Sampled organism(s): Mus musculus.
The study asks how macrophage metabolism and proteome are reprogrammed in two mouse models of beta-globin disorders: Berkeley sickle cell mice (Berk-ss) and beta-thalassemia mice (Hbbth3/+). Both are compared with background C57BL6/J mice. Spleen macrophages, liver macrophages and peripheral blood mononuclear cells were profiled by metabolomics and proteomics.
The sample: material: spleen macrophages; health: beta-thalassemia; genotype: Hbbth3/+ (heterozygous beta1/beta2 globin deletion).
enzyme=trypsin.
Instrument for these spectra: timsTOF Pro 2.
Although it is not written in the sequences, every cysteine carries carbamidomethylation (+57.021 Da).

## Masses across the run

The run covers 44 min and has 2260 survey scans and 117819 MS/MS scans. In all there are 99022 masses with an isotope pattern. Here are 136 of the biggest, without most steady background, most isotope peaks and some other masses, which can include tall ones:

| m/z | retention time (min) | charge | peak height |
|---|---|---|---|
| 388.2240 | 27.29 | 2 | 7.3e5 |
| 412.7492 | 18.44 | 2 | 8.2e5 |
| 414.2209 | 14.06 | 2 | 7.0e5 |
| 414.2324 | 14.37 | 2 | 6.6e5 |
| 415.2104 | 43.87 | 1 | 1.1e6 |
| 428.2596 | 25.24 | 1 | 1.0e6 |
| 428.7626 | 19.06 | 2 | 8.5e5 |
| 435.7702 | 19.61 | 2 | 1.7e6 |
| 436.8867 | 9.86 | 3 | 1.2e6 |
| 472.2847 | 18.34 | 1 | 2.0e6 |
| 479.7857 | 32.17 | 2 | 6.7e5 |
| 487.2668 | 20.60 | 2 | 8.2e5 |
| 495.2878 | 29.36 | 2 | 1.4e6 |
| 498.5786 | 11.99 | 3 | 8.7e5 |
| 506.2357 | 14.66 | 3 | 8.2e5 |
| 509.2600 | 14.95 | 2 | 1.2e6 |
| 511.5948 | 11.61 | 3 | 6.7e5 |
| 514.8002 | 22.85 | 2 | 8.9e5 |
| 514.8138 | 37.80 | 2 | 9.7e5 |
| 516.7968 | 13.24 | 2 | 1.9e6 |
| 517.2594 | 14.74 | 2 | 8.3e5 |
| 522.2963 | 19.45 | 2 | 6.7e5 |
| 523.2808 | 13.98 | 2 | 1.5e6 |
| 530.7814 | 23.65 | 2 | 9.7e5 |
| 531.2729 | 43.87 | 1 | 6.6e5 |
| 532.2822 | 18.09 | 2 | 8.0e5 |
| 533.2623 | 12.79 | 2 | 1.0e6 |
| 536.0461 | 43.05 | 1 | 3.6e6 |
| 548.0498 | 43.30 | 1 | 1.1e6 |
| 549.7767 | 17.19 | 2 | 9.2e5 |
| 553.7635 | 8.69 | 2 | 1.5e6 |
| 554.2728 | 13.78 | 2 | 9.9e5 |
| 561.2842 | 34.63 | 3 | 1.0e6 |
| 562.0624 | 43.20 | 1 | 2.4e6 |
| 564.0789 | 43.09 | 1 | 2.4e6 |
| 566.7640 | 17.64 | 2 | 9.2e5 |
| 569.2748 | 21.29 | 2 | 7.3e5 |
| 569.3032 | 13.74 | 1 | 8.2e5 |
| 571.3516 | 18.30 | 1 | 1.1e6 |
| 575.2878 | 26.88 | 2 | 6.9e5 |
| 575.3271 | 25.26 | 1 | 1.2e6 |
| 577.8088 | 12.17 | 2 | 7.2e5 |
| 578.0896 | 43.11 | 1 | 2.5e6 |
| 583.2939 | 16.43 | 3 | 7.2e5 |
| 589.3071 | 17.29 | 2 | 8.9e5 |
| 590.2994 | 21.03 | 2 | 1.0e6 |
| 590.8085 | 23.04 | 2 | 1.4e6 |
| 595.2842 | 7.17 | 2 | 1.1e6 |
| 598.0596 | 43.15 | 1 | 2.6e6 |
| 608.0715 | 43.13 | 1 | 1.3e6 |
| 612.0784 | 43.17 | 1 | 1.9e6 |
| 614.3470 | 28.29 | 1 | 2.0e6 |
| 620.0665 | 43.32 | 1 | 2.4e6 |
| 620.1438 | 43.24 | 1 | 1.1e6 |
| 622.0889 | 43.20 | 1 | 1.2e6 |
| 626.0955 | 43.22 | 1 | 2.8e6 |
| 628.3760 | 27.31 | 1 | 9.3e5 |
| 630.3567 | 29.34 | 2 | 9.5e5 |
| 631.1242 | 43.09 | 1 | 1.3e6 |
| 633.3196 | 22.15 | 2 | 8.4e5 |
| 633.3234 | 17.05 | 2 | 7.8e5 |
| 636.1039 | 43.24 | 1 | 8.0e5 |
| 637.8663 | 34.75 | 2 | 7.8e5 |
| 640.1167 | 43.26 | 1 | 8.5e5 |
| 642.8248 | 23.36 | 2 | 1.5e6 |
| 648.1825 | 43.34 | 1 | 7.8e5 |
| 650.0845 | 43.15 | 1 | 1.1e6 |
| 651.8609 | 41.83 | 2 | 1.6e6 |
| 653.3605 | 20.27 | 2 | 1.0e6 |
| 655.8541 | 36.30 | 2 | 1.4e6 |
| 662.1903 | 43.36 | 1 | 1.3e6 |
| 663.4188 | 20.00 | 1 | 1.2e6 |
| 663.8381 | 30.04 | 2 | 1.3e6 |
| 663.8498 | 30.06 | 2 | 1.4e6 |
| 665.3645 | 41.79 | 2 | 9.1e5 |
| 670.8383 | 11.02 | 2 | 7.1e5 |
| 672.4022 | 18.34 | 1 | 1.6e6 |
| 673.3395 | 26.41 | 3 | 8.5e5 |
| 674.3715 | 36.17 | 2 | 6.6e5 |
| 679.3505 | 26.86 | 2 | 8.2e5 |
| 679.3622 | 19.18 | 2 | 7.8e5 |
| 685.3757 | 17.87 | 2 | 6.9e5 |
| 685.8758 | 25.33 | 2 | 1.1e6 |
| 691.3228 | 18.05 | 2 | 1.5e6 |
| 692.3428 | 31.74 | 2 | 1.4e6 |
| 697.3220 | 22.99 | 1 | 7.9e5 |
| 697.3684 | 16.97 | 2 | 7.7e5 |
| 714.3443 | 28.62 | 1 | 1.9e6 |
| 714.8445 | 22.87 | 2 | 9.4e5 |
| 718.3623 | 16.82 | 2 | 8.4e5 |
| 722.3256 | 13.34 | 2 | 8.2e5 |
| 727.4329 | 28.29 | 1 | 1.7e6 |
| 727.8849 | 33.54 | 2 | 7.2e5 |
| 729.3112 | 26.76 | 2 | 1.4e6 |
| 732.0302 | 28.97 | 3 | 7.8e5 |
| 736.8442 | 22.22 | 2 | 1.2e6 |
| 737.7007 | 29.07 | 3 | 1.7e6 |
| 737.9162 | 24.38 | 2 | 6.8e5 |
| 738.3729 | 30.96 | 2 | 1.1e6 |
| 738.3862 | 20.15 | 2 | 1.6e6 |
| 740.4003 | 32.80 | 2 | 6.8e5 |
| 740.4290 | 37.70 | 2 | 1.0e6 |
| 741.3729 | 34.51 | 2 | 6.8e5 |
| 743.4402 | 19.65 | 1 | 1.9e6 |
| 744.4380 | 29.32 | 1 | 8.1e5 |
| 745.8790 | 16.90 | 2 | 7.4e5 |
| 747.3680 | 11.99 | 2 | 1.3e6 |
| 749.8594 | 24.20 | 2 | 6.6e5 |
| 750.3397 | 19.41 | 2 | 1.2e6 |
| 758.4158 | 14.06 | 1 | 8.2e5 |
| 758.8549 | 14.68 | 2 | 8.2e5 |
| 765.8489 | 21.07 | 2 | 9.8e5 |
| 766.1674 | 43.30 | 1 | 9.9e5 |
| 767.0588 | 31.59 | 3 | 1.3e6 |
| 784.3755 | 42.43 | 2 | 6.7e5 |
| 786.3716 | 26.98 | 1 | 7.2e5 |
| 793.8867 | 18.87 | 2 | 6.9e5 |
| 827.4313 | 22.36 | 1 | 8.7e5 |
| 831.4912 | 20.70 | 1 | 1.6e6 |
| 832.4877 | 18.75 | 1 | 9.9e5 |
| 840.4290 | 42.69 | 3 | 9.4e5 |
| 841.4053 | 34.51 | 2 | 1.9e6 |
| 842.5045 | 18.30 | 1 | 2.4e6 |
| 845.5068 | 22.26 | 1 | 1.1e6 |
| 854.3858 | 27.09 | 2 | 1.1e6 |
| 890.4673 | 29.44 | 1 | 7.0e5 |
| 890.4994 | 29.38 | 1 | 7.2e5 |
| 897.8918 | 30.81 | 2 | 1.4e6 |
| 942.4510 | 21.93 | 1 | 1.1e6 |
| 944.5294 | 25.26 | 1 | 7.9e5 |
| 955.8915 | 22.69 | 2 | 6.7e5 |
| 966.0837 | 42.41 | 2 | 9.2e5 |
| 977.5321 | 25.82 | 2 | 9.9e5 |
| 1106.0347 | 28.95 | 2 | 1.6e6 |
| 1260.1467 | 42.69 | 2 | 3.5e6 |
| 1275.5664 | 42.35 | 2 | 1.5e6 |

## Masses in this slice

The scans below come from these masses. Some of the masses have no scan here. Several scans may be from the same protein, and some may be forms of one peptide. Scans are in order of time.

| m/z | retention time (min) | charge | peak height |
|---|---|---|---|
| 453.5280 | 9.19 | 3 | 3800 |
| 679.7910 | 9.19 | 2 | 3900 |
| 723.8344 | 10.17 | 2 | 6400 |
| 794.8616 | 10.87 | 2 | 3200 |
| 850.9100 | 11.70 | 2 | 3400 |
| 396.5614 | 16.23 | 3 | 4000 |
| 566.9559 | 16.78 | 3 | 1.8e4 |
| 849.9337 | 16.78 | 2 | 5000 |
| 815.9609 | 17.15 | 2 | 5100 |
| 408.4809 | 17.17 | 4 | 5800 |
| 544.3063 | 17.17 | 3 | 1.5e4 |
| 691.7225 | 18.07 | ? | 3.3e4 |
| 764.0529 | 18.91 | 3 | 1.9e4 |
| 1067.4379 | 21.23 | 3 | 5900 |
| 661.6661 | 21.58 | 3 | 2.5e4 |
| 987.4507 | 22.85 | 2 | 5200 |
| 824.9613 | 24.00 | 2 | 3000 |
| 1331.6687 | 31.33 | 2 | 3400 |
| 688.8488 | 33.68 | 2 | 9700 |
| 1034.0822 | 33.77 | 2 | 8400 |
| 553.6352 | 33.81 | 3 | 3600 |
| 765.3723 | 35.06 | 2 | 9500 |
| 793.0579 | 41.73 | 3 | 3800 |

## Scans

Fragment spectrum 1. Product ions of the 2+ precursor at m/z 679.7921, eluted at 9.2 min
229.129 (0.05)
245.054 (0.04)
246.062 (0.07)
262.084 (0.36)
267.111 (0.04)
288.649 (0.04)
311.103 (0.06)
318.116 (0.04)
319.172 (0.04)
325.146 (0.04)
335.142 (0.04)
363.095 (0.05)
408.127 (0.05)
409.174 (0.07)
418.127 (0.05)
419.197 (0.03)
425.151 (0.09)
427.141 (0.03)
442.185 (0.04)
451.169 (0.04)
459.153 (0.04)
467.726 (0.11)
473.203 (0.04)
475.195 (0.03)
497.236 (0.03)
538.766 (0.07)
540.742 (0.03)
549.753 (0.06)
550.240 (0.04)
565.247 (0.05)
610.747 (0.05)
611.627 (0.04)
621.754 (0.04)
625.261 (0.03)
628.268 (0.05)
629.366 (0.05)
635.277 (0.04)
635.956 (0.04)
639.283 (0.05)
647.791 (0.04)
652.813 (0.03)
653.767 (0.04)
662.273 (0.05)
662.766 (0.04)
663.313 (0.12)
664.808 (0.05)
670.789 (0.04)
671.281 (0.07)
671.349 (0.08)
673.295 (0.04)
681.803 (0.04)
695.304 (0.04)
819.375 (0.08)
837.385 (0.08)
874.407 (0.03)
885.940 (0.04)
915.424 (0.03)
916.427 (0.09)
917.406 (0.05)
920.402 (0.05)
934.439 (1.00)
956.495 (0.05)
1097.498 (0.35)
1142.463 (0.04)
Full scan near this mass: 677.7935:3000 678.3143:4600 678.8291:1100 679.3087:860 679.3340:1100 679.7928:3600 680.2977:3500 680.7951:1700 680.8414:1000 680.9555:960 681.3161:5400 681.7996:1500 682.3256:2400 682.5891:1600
Fragment matches:
| m/z | ion |
|---|---|
| 663.313 | y5 |
| 837.385 | y7 |
| 419.197 | y7²⁺ |
| 934.439 | y8 |
| 467.726 | y8²⁺ |
| 1097.498 | y9 |
| 262.084 | b2 |
| 425.151 | b3 |
| 819.375 | y7-H2O |
| 916.427 | y8-H2O |
| 917.406 | y8-NH3 |
| 540.742 | y9-NH3²⁺ |
| 245.054 | b2-NH3 |
| 408.127 | b3-NH3 |
| 647.791 | prec-CH4SO²⁺ |
| 670.789 | prec-H2O²⁺ |
| 671.281 | prec-NH3²⁺ |
| 311.103 | internal M[+15.9949]Y |
| 475.195 | internal SSHY |
Interpretation: NM[+15.9949]YPSSSHYTR 90%

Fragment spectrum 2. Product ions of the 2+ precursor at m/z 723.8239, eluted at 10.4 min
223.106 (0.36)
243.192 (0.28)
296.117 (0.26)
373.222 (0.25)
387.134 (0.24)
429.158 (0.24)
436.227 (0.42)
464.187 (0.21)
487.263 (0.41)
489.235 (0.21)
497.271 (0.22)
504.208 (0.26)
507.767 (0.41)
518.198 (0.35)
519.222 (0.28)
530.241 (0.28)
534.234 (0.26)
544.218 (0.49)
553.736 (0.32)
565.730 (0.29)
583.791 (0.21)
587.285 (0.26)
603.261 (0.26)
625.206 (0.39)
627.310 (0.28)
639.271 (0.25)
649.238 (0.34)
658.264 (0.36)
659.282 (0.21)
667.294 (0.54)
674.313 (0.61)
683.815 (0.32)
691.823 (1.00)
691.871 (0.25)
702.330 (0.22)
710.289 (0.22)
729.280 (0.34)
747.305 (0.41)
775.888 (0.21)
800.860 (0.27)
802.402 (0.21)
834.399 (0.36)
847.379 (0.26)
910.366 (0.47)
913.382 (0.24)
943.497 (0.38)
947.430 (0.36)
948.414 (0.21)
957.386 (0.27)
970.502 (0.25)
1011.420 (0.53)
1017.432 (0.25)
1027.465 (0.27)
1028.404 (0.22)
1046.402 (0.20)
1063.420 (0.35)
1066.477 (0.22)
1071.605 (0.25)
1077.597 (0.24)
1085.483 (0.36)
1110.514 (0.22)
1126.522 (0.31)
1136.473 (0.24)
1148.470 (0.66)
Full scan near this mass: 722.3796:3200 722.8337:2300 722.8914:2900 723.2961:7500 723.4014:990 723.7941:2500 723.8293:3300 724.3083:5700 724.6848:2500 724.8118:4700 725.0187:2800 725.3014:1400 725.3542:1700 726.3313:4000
Fragment matches:
| m/z | ion |
|---|---|
| 518.198 | y5 |
| 747.305 | y7 |
| 910.366 | y8 |
| 1011.420 | y9 |
| 1148.470 | y10 |
| 436.227 | b4 |
| 565.730 | y10-H2O²⁺ |
| 1126.522 | b11-H2O |
| 691.823 | prec-CH4SO²⁺ |
Interpretation: NAIHTYTQAGSHM[+15.9949] 75%; alternatively NAIHTYTQAGSH[+15.9949]M 10%
Same sequence; the site is what is uncertain.

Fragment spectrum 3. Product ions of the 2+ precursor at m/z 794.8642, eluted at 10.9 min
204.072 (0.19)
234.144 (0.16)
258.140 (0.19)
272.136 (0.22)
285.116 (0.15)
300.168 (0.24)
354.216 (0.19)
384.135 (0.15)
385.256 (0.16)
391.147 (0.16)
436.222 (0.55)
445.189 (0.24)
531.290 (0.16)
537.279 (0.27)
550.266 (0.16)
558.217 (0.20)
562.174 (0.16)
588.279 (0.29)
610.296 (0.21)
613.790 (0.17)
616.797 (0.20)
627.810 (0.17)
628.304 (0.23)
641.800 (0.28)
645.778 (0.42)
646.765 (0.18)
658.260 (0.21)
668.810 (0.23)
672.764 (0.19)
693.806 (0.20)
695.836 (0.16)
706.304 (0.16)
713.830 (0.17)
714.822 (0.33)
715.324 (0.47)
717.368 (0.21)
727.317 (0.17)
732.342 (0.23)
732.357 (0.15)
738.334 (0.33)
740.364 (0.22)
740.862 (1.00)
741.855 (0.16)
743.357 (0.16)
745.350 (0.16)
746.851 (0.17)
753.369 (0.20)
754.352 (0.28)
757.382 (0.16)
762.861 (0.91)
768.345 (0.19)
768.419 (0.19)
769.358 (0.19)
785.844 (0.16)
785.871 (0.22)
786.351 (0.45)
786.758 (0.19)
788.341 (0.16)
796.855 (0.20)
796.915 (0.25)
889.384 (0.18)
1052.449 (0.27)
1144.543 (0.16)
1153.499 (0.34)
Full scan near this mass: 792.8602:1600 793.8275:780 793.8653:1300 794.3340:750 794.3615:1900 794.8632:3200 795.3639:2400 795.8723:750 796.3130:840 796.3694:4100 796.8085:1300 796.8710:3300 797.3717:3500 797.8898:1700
Fragment matches:
| m/z | ion |
|---|---|
| 445.189 | y4 |
| 788.341 | y8 |
| 889.384 | y9 |
| 1052.449 | y10 |
| 1153.499 | y11 |
| 645.778 | y12²⁺ |
| 537.279 | b5 |
| 1144.543 | b11 |
| 714.822 | b13²⁺ |
| 693.806 | y13-NH3²⁺ |
| 706.304 | b13-NH3²⁺ |
| 762.861 | prec-CH4SO²⁺ |
| 786.351 | prec-NH3²⁺ |
| 715.324 | b13²⁺+i |
Interpretation: NAIHTYTQAGSHM[+15.9949]AA 95%

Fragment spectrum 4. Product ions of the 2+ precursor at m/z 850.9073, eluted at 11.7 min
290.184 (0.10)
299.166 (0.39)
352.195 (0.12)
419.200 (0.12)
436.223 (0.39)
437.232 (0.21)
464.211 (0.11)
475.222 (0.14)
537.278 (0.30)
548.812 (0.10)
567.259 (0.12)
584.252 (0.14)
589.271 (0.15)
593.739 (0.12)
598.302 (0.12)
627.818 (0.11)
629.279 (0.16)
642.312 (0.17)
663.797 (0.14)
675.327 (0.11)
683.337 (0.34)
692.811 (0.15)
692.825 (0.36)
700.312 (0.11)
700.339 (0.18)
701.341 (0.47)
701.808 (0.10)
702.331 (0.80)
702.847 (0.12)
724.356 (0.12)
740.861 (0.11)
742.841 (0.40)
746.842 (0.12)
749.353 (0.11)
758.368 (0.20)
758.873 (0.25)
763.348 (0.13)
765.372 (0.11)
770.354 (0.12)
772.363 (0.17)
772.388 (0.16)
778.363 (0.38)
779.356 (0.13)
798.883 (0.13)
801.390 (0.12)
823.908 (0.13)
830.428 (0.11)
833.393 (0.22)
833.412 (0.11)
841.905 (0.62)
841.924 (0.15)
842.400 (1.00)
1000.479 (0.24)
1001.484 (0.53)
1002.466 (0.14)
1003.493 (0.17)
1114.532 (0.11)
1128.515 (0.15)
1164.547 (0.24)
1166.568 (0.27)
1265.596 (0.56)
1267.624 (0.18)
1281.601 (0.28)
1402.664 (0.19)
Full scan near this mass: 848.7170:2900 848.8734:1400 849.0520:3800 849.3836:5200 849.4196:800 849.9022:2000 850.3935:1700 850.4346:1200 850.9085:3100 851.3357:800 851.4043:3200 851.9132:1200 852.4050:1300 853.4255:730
Relative to scan 3, the neutral mass is about 112.09 Da heavier. Shared peaks include that scan's b5. Shifted by that mass: scan 3's y9 to 1001.484 (y10 here), y10 to 1164.547 (y11 here), y11 to 1265.596 (y12 here).
Fragment matches:
| m/z | ion |
|---|---|
| 701.341 | y7 |
| 772.388 | y8 |
| 1001.484 | y10 |
| 1164.547 | y11 |
| 1265.596 | y12 |
| 1402.664 | y13 |
| 758.368 | y14²⁺ |
| 299.166 | b3 |
| 436.223 | b4 |
| 537.278 | b5 |
| 700.339 | b6 |
| 801.390 | b7 |
| 1000.479 | b9 |
| 1281.601 | b12 |
| 683.337 | y7-H2O |
| 692.825 | y13-H2O²⁺ |
| 749.353 | y14-H2O²⁺ |
| 419.200 | b4-NH3 |
| 841.905 | prec-H2O²⁺ |
| 842.400 | prec-NH3²⁺ |
| 464.211 | internal YTQA |
| 758.873 | y14²⁺+i |
Interpretation: NAIHTYTQAGSHMAAK 99%

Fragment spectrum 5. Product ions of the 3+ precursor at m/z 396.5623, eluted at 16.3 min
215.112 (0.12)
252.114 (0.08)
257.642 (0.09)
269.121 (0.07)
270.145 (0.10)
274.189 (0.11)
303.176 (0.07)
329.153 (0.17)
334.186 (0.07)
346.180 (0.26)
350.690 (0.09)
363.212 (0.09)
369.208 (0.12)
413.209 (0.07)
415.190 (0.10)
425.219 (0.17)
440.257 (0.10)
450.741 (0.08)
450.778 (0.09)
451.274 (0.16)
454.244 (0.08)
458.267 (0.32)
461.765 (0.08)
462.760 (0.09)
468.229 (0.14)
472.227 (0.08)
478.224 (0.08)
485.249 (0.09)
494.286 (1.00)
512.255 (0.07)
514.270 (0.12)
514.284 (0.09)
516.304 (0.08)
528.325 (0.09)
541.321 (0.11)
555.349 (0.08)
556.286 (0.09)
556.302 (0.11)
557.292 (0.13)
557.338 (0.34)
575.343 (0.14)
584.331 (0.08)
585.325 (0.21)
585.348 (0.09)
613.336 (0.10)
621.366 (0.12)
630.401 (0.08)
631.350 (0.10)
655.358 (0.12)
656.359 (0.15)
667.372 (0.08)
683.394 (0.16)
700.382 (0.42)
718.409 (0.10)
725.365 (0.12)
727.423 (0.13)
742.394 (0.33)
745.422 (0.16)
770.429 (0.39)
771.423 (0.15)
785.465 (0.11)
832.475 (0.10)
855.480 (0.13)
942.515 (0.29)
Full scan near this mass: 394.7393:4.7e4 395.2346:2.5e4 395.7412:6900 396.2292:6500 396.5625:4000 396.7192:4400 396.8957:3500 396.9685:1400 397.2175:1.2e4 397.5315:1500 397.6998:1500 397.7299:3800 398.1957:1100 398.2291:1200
Fragment matches:
| m/z | ion |
|---|---|
| 575.343 | y5 |
| 494.286 | y8²⁺ |
| 613.336 | b5 |
| 700.382 | b6 |
| 350.690 | b6²⁺ |
| 557.338 | y5-H2O |
| 585.348 | a5 |
Interpretation: LSRQQSLVEK 75%

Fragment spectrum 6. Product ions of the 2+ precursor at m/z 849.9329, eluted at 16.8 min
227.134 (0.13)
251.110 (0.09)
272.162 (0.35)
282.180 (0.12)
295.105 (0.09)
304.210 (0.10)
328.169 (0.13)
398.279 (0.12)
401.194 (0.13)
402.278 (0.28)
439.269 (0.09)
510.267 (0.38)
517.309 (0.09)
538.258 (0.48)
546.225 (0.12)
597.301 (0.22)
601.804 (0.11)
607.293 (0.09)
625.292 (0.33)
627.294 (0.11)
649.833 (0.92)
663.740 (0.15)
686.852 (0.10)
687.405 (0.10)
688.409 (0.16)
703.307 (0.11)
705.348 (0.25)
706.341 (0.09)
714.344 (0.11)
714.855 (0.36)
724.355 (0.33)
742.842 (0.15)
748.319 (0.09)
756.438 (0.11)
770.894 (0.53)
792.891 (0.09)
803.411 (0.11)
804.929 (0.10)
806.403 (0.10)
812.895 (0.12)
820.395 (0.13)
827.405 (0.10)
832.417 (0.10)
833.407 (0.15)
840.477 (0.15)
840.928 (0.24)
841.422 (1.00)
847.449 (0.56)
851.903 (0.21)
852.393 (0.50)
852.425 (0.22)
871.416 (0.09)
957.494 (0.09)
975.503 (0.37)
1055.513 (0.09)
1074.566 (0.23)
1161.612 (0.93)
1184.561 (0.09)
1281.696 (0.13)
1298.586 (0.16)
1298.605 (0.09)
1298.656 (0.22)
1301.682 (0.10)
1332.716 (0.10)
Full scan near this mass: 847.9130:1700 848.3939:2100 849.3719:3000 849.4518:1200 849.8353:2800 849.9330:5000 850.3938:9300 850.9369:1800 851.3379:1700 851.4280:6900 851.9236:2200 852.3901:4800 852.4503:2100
Fragment matches:
| m/z | ion |
|---|---|
| 402.278 | y3 |
| 517.309 | y4 |
| 687.405 | y6 |
| 847.449 | y7 |
| 975.503 | y8 |
| 1074.566 | y9 |
| 1161.612 | y10 |
| 1298.656 | y11 |
| 649.833 | y11²⁺ |
| 714.344 | y12²⁺ |
| 770.894 | y13²⁺ |
| 806.403 | y14²⁺ |
| 272.162 | b3 |
| 401.194 | b4 |
| 538.258 | b5 |
| 625.292 | b6 |
| 724.355 | b7 |
| 852.425 | b8 |
| 957.494 | y8-H2O |
| 705.348 | y12-H2O²⁺ |
| 607.293 | b6-H2O |
| 706.341 | b7-H2O |
| 510.267 | a5 |
| 840.928 | prec-H2O²⁺ |
| 841.422 | prec-NH3²⁺ |
Interpretation: SALEHSVQCAVDVKR 99%

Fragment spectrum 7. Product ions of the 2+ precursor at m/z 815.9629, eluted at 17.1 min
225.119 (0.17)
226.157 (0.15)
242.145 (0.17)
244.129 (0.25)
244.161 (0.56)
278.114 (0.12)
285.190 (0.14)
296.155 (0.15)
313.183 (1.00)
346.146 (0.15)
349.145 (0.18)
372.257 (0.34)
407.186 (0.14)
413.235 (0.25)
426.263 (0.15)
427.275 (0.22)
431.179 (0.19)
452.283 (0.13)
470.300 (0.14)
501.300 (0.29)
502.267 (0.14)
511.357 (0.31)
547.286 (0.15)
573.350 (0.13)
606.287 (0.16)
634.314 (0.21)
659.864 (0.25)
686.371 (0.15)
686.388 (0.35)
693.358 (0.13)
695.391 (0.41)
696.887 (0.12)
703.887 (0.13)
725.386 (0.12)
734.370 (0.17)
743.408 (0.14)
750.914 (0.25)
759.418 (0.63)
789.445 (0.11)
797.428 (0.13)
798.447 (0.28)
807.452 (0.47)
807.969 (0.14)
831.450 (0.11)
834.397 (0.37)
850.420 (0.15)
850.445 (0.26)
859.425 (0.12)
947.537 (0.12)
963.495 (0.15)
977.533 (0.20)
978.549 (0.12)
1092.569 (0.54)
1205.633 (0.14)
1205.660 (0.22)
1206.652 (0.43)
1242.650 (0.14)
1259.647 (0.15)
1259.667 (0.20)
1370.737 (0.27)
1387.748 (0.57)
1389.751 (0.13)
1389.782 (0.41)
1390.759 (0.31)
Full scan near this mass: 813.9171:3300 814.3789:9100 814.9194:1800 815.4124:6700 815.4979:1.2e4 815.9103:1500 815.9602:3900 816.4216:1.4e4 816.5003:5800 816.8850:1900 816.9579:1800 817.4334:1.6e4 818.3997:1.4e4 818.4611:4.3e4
Fragment matches:
| m/z | ion |
|---|---|
| 244.161 | y2 |
| 372.257 | y3 |
| 501.300 | y4 |
| 686.388 | y6 |
| 977.533 | y8 |
| 1092.569 | y9 |
| 1205.660 | y10 |
| 659.864 | y11²⁺ |
| 1389.782 | y12 |
| 695.391 | y12²⁺ |
| 759.418 | y13²⁺ |
| 242.145 | b2 |
| 313.183 | b3 |
| 426.263 | b4 |
| 1259.667 | b11 |
| 1387.748 | b12 |
| 831.450 | y7-H2O |
| 750.914 | y13-NH3²⁺ |
| 225.119 | b2-NH3 |
| 296.155 | b3-NH3 |
| 1242.650 | b11-NH3 |
| 1370.737 | b12-NH3 |
| 285.190 | a3 |
| 807.452 | prec-NH3²⁺ |
| 244.129 | internal DK |
| 278.114 | internal YN |
| 413.235 | internal ALLD |
Interpretation: IQALLDKYNAEKPK 99%

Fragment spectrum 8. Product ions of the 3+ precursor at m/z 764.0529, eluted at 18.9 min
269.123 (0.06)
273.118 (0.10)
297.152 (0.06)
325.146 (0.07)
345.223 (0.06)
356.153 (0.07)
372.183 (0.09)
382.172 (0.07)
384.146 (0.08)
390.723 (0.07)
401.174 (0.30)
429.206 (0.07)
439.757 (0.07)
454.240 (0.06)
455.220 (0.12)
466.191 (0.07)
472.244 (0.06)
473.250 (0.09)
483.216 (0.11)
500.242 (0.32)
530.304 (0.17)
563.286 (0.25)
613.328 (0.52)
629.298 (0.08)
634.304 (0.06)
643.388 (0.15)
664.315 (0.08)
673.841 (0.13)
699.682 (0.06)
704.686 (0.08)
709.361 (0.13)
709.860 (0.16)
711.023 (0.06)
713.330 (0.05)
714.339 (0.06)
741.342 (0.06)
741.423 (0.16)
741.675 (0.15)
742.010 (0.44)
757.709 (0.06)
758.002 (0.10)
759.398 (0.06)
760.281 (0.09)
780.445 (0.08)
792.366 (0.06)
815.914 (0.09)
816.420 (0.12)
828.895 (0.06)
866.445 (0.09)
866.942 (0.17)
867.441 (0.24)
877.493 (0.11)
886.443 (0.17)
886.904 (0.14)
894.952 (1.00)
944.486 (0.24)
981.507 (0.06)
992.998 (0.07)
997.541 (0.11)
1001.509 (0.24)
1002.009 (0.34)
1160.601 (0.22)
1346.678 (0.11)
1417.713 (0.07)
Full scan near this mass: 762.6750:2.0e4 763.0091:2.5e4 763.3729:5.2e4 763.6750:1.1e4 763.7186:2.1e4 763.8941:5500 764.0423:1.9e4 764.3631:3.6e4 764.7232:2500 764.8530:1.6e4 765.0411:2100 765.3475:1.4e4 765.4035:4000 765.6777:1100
Fragment matches:
| m/z | ion |
|---|---|
| 345.223 | y3 |
| 944.486 | y8 |
| 867.441 | y17²⁺ |
| 273.118 | b3 |
| 1346.678 | b15 |
| 1417.713 | y13-H2O |
| 709.361 | y13-H2O²⁺ |
| 709.860 | y13-H2O²⁺+i |
Interpretation: SANGQVGGLAPPEPADRPCAGLR 35%
Probably co-isolated: ASQNVGTNVAWYQQKPGQSPK (3+), giving y6 613.328, y7 741.423, y9 997.541, y10 1160.601

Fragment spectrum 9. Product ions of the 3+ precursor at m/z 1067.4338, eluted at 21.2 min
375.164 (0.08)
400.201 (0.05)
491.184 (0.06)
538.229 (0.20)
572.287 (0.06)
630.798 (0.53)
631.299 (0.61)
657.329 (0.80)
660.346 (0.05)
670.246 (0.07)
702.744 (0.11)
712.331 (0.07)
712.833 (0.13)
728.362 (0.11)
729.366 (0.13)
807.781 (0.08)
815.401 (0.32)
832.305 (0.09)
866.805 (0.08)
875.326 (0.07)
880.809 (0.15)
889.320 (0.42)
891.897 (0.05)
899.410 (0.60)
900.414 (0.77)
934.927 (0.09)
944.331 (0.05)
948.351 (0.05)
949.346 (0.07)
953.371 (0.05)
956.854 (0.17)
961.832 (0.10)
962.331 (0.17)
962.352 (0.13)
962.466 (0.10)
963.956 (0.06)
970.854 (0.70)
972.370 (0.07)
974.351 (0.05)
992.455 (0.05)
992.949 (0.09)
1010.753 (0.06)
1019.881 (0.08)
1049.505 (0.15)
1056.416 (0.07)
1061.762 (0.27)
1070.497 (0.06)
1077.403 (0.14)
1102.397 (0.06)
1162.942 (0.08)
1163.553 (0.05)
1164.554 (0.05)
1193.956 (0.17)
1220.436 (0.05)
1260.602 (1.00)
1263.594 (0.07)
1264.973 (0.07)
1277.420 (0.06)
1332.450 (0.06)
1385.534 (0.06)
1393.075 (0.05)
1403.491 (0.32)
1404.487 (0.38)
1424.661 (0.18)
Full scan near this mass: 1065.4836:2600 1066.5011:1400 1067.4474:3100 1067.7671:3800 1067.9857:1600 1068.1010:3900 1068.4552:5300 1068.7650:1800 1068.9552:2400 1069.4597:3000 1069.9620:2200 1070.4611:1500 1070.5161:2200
Fragment matches:
| m/z | ion |
|---|---|
| 657.329 | y5 |
| 728.362 | y6 |
| 815.401 | y7 |
| 962.466 | y8 |
| 1049.505 | y9 |
| 1163.553 | y10 |
| 1260.602 | y11 |
| 630.798 | y11²⁺ |
| 712.331 | y12²⁺ |
| 899.410 | y15²⁺ |
| 934.927 | y16²⁺ |
| 1332.450 | b12 |
| 1403.491 | b13 |
| 807.781 | b15²⁺ |
| 889.320 | b16²⁺ |
| 970.854 | b17²⁺ |
| 1385.534 | b25²⁺ |
| 880.809 | b16-NH3²⁺ |
| 961.832 | b17-H2O²⁺ |
| 962.331 | b17-NH3²⁺ |
| 1061.762 | prec-NH3³⁺ |
| 375.164 | internal PNY |
| 538.229 | internal PNYY |
| 631.299 | y11²⁺+i |
| 1164.554 | y10+i |
| 1404.487 | b13+i |
Interpretation: DGPM[+15.9949]CM[+15.9949]HDNQGGAPNYYPNSFSAPEQQR 90%

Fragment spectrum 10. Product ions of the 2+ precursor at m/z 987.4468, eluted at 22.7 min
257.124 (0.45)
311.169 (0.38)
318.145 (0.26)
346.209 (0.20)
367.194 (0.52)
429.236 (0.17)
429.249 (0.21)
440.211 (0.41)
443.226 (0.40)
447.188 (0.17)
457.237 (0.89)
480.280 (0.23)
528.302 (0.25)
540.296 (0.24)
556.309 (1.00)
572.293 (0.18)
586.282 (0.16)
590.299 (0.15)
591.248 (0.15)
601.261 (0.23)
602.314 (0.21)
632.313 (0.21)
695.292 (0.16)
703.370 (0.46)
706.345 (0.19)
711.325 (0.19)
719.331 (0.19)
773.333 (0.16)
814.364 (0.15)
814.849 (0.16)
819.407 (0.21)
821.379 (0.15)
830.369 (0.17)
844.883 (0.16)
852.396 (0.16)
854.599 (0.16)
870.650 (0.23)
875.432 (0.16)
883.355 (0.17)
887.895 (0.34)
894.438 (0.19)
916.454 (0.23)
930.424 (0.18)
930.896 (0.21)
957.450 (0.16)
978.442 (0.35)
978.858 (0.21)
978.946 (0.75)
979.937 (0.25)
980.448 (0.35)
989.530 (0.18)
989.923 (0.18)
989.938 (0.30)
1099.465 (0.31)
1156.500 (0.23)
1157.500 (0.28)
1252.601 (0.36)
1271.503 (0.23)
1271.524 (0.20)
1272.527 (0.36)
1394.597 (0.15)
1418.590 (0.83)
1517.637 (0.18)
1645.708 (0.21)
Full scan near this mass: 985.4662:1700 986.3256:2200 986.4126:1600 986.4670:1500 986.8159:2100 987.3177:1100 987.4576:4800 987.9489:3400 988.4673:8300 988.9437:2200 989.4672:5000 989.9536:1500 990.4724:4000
Fragment matches:
| m/z | ion |
|---|---|
| 367.194 | y3 |
| 480.280 | y4 |
| 1099.465 | y9 |
| 1156.500 | y10 |
| 1271.524 | y11 |
| 1418.590 | y12 |
| 1517.637 | y13 |
| 1645.708 | y14 |
| 930.896 | y16²⁺ |
| 457.237 | b4 |
| 556.309 | b5 |
| 703.370 | b6 |
| 875.432 | b8 |
| 706.345 | y6-H2O |
| 814.364 | y14-H2O²⁺ |
| 814.849 | y14-NH3²⁺ |
| 311.169 | b3-H2O |
| 440.211 | b4-NH3 |
| 978.442 | prec-H2O²⁺ |
| 978.946 | prec-NH3²⁺ |
| 257.124 | internal QQ |
| 443.226 | internal SQQV |
| 1157.500 | y10+i |
Interpretation: ISQQVFDGNNM[+15.9949]EDIYGK 99%

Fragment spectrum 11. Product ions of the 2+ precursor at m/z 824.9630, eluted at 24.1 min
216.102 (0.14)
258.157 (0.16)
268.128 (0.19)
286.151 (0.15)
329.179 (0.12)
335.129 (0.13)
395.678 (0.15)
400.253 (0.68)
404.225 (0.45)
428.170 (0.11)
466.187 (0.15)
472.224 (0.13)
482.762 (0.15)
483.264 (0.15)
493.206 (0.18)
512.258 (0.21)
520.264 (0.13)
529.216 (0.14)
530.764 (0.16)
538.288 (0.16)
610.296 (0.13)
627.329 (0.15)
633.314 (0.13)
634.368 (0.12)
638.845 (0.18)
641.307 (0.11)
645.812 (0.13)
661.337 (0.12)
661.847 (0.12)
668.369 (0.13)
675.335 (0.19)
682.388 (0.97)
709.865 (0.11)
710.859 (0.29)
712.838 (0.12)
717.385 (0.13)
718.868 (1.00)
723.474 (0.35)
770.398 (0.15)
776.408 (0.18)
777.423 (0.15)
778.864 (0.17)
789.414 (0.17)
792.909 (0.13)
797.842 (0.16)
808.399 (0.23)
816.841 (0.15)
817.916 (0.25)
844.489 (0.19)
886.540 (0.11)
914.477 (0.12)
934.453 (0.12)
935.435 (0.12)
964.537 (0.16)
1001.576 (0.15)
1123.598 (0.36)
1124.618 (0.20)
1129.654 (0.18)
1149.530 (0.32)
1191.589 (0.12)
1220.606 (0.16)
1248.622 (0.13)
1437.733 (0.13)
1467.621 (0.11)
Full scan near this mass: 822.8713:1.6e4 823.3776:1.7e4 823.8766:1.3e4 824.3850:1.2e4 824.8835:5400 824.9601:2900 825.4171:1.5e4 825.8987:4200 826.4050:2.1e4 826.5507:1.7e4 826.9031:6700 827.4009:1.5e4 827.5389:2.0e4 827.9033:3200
Fragment matches:
| m/z | ion |
|---|---|
| 400.253 | y4 |
| 723.474 | y7 |
| 886.540 | y8 |
| 1001.576 | y9 |
| 1129.654 | y10 |
| 682.388 | y12²⁺ |
| 286.151 | b2 |
| 520.264 | b4 |
| 512.258 | b8²⁺ |
| 258.157 | a2 |
Interpretation: VWPHKDYPLIPVGK 99%

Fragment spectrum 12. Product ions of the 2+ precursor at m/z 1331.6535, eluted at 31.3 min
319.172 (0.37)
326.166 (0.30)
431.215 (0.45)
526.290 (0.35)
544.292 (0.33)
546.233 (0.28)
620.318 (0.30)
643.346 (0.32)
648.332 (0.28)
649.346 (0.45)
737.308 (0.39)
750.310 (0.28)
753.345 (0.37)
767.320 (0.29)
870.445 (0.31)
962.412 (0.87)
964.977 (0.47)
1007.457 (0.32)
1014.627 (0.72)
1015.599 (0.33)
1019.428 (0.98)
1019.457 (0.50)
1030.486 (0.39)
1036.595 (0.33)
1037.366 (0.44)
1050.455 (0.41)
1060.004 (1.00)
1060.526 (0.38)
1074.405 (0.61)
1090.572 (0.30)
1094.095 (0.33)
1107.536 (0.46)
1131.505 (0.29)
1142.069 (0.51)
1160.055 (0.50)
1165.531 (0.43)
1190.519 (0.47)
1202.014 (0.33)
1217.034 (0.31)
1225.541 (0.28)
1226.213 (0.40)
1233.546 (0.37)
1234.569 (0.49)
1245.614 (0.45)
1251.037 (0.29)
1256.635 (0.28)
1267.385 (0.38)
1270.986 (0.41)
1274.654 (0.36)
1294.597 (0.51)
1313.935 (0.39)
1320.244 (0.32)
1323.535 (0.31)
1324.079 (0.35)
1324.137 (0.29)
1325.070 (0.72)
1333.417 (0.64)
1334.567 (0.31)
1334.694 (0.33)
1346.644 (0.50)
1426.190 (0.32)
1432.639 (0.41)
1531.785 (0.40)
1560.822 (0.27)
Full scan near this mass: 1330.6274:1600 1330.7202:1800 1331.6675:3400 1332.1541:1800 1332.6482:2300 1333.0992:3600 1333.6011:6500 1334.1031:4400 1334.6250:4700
Fragment matches:
| m/z | ion |
|---|---|
| 319.172 | y3 |
| 962.412 | y9 |
| 1019.428 | y10 |
| 1245.614 | y12 |
| 1060.004 | y20²⁺ |
| 1160.055 | y22²⁺ |
| 431.215 | b4 |
| 544.292 | b5 |
| 1107.536 | y21-H2O²⁺ |
| 326.166 | b3-H2O |
| 526.290 | b5-H2O |
Interpretation: TLESLPATNSQQFILGPDQDSTGSR 90%

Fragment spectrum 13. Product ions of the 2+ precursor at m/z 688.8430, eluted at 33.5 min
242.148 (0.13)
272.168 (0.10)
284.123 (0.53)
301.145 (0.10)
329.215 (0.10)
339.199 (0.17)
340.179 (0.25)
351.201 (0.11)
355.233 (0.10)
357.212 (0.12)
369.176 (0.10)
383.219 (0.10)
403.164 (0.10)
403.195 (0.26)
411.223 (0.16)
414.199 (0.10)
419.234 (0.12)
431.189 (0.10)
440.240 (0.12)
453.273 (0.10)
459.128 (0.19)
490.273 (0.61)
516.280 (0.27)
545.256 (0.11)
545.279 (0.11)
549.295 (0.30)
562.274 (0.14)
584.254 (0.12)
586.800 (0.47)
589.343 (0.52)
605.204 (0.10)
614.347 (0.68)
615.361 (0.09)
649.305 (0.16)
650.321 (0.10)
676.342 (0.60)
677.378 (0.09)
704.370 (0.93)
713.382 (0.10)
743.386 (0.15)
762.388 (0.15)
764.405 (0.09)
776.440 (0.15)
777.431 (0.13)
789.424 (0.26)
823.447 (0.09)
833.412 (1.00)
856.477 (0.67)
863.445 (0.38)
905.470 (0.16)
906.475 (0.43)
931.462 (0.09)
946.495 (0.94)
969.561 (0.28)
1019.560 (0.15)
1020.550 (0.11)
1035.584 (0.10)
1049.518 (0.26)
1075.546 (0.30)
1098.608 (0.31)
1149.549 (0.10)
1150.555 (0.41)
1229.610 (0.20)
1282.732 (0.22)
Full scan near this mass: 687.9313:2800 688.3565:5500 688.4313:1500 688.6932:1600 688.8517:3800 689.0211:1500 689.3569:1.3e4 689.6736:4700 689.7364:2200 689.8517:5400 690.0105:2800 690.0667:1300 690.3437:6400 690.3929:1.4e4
Fragment matches:
| m/z | ion |
|---|---|
| 272.168 | y2 |
| 419.234 | y3 |
| 490.273 | y4 |
| 589.343 | y5 |
| 704.370 | y6 |
| 833.412 | y7 |
| 946.495 | y8 |
| 1075.546 | y9 |
| 586.800 | y10²⁺ |
| 1229.610 | y11 |
| 431.189 | b4 |
| 403.195 | a4 |
| 284.123 | internal GPE |
| 584.254 | internal PELED |
Interpretation: FGPELEDVAFPR 99%

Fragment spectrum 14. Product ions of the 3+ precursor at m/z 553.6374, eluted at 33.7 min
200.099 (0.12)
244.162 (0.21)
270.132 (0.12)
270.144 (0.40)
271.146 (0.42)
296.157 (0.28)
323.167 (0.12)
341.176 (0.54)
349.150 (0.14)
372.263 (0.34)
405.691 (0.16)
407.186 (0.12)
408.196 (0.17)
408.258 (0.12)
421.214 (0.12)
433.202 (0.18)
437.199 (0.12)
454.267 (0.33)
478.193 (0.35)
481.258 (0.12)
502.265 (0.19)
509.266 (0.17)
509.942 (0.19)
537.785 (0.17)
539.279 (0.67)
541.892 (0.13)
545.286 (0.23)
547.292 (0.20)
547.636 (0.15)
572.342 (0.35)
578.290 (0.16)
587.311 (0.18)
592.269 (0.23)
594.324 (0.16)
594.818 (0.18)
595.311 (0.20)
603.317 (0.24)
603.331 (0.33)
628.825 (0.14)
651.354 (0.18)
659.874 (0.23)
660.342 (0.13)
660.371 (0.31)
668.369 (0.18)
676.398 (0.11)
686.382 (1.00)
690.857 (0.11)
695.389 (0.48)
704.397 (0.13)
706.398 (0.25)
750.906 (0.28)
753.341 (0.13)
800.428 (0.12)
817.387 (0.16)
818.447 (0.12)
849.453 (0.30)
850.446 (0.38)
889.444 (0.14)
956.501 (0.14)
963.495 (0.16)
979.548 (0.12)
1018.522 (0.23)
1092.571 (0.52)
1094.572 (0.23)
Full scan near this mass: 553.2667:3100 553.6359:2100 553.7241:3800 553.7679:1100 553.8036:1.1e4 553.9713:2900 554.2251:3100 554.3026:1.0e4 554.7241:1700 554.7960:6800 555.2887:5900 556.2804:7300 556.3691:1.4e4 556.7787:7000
Against scan 7, the neutral mass is about 27.98 Da heavier. Recurring here: that scan's y2, y3, y6, y9, y11²⁺ and y12²⁺.
Fragment matches:
| m/z | ion |
|---|---|
| 244.162 | y2 |
| 372.263 | y3 |
| 572.342 | y5 |
| 686.382 | y6 |
| 849.453 | y7 |
| 1092.571 | y9 |
| 603.331 | y10²⁺ |
| 659.874 | y11²⁺ |
| 695.389 | y12²⁺ |
| 270.144 | b2 |
| 341.176 | b3 |
| 454.267 | b4 |
| 668.369 | y6-H2O |
| 537.785 | y9-H2O²⁺ |
| 594.324 | y10-H2O²⁺ |
| 594.818 | y10-NH3²⁺ |
| 651.354 | y11-NH3²⁺ |
| 750.906 | y13-NH3²⁺ |
| 323.167 | b3-H2O |
| 956.501 | b8-NH3 |
| 547.636 | prec-H2O³⁺ |
| 349.150 | internal YNA |
| 478.193 | internal YNAE |
| 660.371 | y11²⁺+i |
Interpretation: [+27.9949]-IQALLDKYNAEKPK 85%

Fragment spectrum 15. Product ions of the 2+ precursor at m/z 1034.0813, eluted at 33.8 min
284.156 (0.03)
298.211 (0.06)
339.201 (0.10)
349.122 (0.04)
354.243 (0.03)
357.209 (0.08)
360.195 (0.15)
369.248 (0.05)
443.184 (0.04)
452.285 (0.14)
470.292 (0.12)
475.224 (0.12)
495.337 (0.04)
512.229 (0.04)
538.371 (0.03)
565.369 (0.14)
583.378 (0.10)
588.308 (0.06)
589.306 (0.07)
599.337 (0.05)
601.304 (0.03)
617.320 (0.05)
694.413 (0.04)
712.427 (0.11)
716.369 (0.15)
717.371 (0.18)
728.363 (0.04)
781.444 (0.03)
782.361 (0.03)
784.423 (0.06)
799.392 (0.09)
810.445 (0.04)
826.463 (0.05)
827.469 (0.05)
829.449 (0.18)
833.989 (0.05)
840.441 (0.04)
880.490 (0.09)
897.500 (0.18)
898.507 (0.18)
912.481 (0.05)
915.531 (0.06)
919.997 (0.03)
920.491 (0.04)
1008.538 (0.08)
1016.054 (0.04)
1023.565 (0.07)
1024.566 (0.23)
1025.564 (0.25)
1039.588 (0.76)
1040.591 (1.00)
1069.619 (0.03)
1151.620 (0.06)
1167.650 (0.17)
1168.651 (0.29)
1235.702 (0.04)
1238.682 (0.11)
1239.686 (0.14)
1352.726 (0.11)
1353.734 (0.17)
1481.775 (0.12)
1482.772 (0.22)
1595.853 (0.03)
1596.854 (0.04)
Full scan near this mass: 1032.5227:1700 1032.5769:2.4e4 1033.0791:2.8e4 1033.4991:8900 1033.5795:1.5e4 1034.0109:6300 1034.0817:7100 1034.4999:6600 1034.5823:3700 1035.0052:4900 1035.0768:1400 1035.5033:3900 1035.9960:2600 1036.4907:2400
Fragment matches:
| m/z | ion |
|---|---|
| 360.195 | y3 |
| 475.224 | y4 |
| 588.308 | y5 |
| 298.211 | b3 |
| 369.248 | b4 |
| 1025.564 | b10 |
| 1024.566 | y9-H2O |
| 912.481 | y17-NH3²⁺ |
| 1008.538 | b10-NH3 |
Interpretation: ILAAAIDNSRVILEIDNAR 90%

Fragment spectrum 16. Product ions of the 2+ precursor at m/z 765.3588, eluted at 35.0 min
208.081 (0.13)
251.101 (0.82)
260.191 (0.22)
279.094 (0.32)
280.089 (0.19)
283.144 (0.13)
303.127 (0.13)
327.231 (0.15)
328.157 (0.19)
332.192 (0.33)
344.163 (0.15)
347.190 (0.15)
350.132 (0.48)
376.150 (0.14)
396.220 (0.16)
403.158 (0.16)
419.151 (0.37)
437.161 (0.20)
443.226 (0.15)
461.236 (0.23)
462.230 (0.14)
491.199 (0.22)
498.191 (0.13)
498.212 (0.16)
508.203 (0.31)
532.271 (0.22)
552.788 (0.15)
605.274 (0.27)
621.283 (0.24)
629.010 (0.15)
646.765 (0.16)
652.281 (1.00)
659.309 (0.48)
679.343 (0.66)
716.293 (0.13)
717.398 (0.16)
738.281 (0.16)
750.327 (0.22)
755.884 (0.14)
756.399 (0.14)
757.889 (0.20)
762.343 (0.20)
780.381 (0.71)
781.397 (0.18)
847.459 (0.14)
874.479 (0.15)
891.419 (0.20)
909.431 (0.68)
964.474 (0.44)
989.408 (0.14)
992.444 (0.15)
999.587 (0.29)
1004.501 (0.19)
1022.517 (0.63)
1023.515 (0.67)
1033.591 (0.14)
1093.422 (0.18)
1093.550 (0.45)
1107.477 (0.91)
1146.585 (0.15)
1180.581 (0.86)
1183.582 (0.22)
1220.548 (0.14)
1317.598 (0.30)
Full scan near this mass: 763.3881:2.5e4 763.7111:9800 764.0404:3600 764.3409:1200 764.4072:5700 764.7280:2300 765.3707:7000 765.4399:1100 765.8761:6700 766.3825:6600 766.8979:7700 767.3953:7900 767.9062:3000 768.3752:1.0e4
Fragment matches:
| m/z | ion |
|---|---|
| 332.192 | y3 |
| 461.236 | y4 |
| 532.271 | y5 |
| 679.343 | y6 |
| 780.381 | y7 |
| 909.431 | y8 |
| 1022.517 | y9 |
| 1093.550 | y10 |
| 1180.581 | y11 |
| 279.094 | b2 |
| 350.132 | b3 |
| 437.161 | b4 |
| 508.203 | b5 |
| 621.283 | b6 |
| 750.327 | b7 |
| 443.226 | y4-H2O |
| 891.419 | y8-H2O |
| 1004.501 | y9-H2O |
| 419.151 | b4-H2O |
| 251.101 | a2 |
| 1023.515 | y9+i |
Interpretation: DYASALETFAEGQK 99%

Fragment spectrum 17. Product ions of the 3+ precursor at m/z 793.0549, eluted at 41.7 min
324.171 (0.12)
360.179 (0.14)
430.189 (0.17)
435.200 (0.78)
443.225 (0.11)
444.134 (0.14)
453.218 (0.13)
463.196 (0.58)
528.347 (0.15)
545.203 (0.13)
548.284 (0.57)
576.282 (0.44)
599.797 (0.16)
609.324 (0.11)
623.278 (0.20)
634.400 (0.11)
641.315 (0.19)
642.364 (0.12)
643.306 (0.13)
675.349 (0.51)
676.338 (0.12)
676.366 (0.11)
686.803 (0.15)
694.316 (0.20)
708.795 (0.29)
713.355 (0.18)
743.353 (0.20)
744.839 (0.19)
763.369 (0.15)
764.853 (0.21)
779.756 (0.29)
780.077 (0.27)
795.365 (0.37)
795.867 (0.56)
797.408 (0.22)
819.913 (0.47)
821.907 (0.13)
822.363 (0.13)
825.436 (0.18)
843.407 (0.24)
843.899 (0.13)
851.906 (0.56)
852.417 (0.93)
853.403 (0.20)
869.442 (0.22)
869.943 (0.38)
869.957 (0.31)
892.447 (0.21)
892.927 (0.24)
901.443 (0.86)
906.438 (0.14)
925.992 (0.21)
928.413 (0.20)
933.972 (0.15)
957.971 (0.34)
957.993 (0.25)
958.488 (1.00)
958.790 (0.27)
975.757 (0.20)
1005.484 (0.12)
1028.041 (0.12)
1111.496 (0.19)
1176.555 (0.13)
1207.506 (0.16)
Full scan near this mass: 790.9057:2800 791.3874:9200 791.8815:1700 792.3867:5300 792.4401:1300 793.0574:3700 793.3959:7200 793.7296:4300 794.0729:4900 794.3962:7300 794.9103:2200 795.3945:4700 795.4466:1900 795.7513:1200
Fragment matches:
| m/z | ion |
|---|---|
| 797.408 | y6 |
| 694.316 | y12²⁺ |
| 744.839 | y13²⁺ |
| 795.365 | y14²⁺ |
| 851.906 | y15²⁺ |
| 901.443 | y16²⁺ |
| 957.993 | y17²⁺ |
| 463.196 | b4 |
| 576.282 | b5 |
| 675.349 | b6 |
| 643.306 | y5-NH3 |
| 763.369 | y14-CH4SO²⁺ |
| 819.913 | y15-CH4SO²⁺ |
| 843.407 | y15-NH3²⁺ |
| 869.442 | y16-CH4SO²⁺ |
| 892.447 | y16-H2O²⁺ |
| 892.927 | y16-NH3²⁺ |
| 925.992 | y17-CH4SO²⁺ |
| 435.200 | a4 |
| 548.284 | a5 |
| 795.867 | y14²⁺+i |
| 869.943 | y16-CH4SO²⁺+i |
Interpretation: [-17.0265]-QFGFIVLTTSAGIM[+15.9949]DHEEARR 90%

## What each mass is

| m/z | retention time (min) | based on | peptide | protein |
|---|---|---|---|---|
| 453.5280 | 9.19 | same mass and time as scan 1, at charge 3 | NM[+15.9949]YPSSSHYTR | Sugt1 |
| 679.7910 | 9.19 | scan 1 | NM[+15.9949]YPSSSHYTR | Sugt1 |
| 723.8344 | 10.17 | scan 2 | NAIHTYTQAGSHM[+15.9949] (site uncertain) | Cat |
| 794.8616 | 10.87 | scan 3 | NAIHTYTQAGSHM[+15.9949]AA | Cat |
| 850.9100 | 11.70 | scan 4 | NAIHTYTQAGSHMAAK | Cat |
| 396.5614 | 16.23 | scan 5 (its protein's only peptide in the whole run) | LSRQQSLVEK (uncertain) | Arhgap11a, if the peptide is right (rests on one peptide) |
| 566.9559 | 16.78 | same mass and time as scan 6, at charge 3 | SALEHSVQCAVDVKR | Cat |
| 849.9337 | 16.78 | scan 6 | SALEHSVQCAVDVKR | Cat |
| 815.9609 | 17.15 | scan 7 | IQALLDKYNAEKPK | Cat |
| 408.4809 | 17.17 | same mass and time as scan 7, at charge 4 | IQALLDKYNAEKPK | Cat |
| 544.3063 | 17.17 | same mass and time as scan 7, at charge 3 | IQALLDKYNAEKPK | Cat |
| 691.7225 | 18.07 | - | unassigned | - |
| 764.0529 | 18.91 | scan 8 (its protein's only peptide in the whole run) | SANGQVGGLAPPEPADRPCAGLR (only a guess) | Znf423, if the peptide is right (rests on one peptide) |
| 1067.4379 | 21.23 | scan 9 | DGPM[+15.9949]CM[+15.9949]HDNQGGAPNYYPNSFSAPEQQR | Cat |
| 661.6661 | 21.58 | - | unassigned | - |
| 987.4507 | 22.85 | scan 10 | ISQQVFDGNNM[+15.9949]EDIYGK | Mpi |
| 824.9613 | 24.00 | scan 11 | VWPHKDYPLIPVGK | Cat |
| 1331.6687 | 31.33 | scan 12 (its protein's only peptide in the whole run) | TLESLPATNSQQFILGPDQDSTGSR | Slc31a2 (rests on one peptide) |
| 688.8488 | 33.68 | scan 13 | FGPELEDVAFPR | Snx20 |
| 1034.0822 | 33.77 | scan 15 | ILAAAIDNSRVILEIDNAR | - |
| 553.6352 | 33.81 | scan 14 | [+27.9949]-IQALLDKYNAEKPK | Cat |
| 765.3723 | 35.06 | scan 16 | DYASALETFAEGQK | Sugt1 |
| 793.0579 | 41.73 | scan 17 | [-17.0265]-QFGFIVLTTSAGIM[+15.9949]DHEEARR | Rps15a |

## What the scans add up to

- Scans 1 and 16: 2 peptides of Protein SGT1 homolog (Sugt1, Q9CX34). These scans cover residues 94-107 and 246-256 of its 336 residues.
- Scans 2, 3, 4, 6, 7, 9, 11 and 14: 7 peptides of Catalase (Cat, P24270). These scans cover residues 302-315, 389-431 and 493-522 of its 527 residues.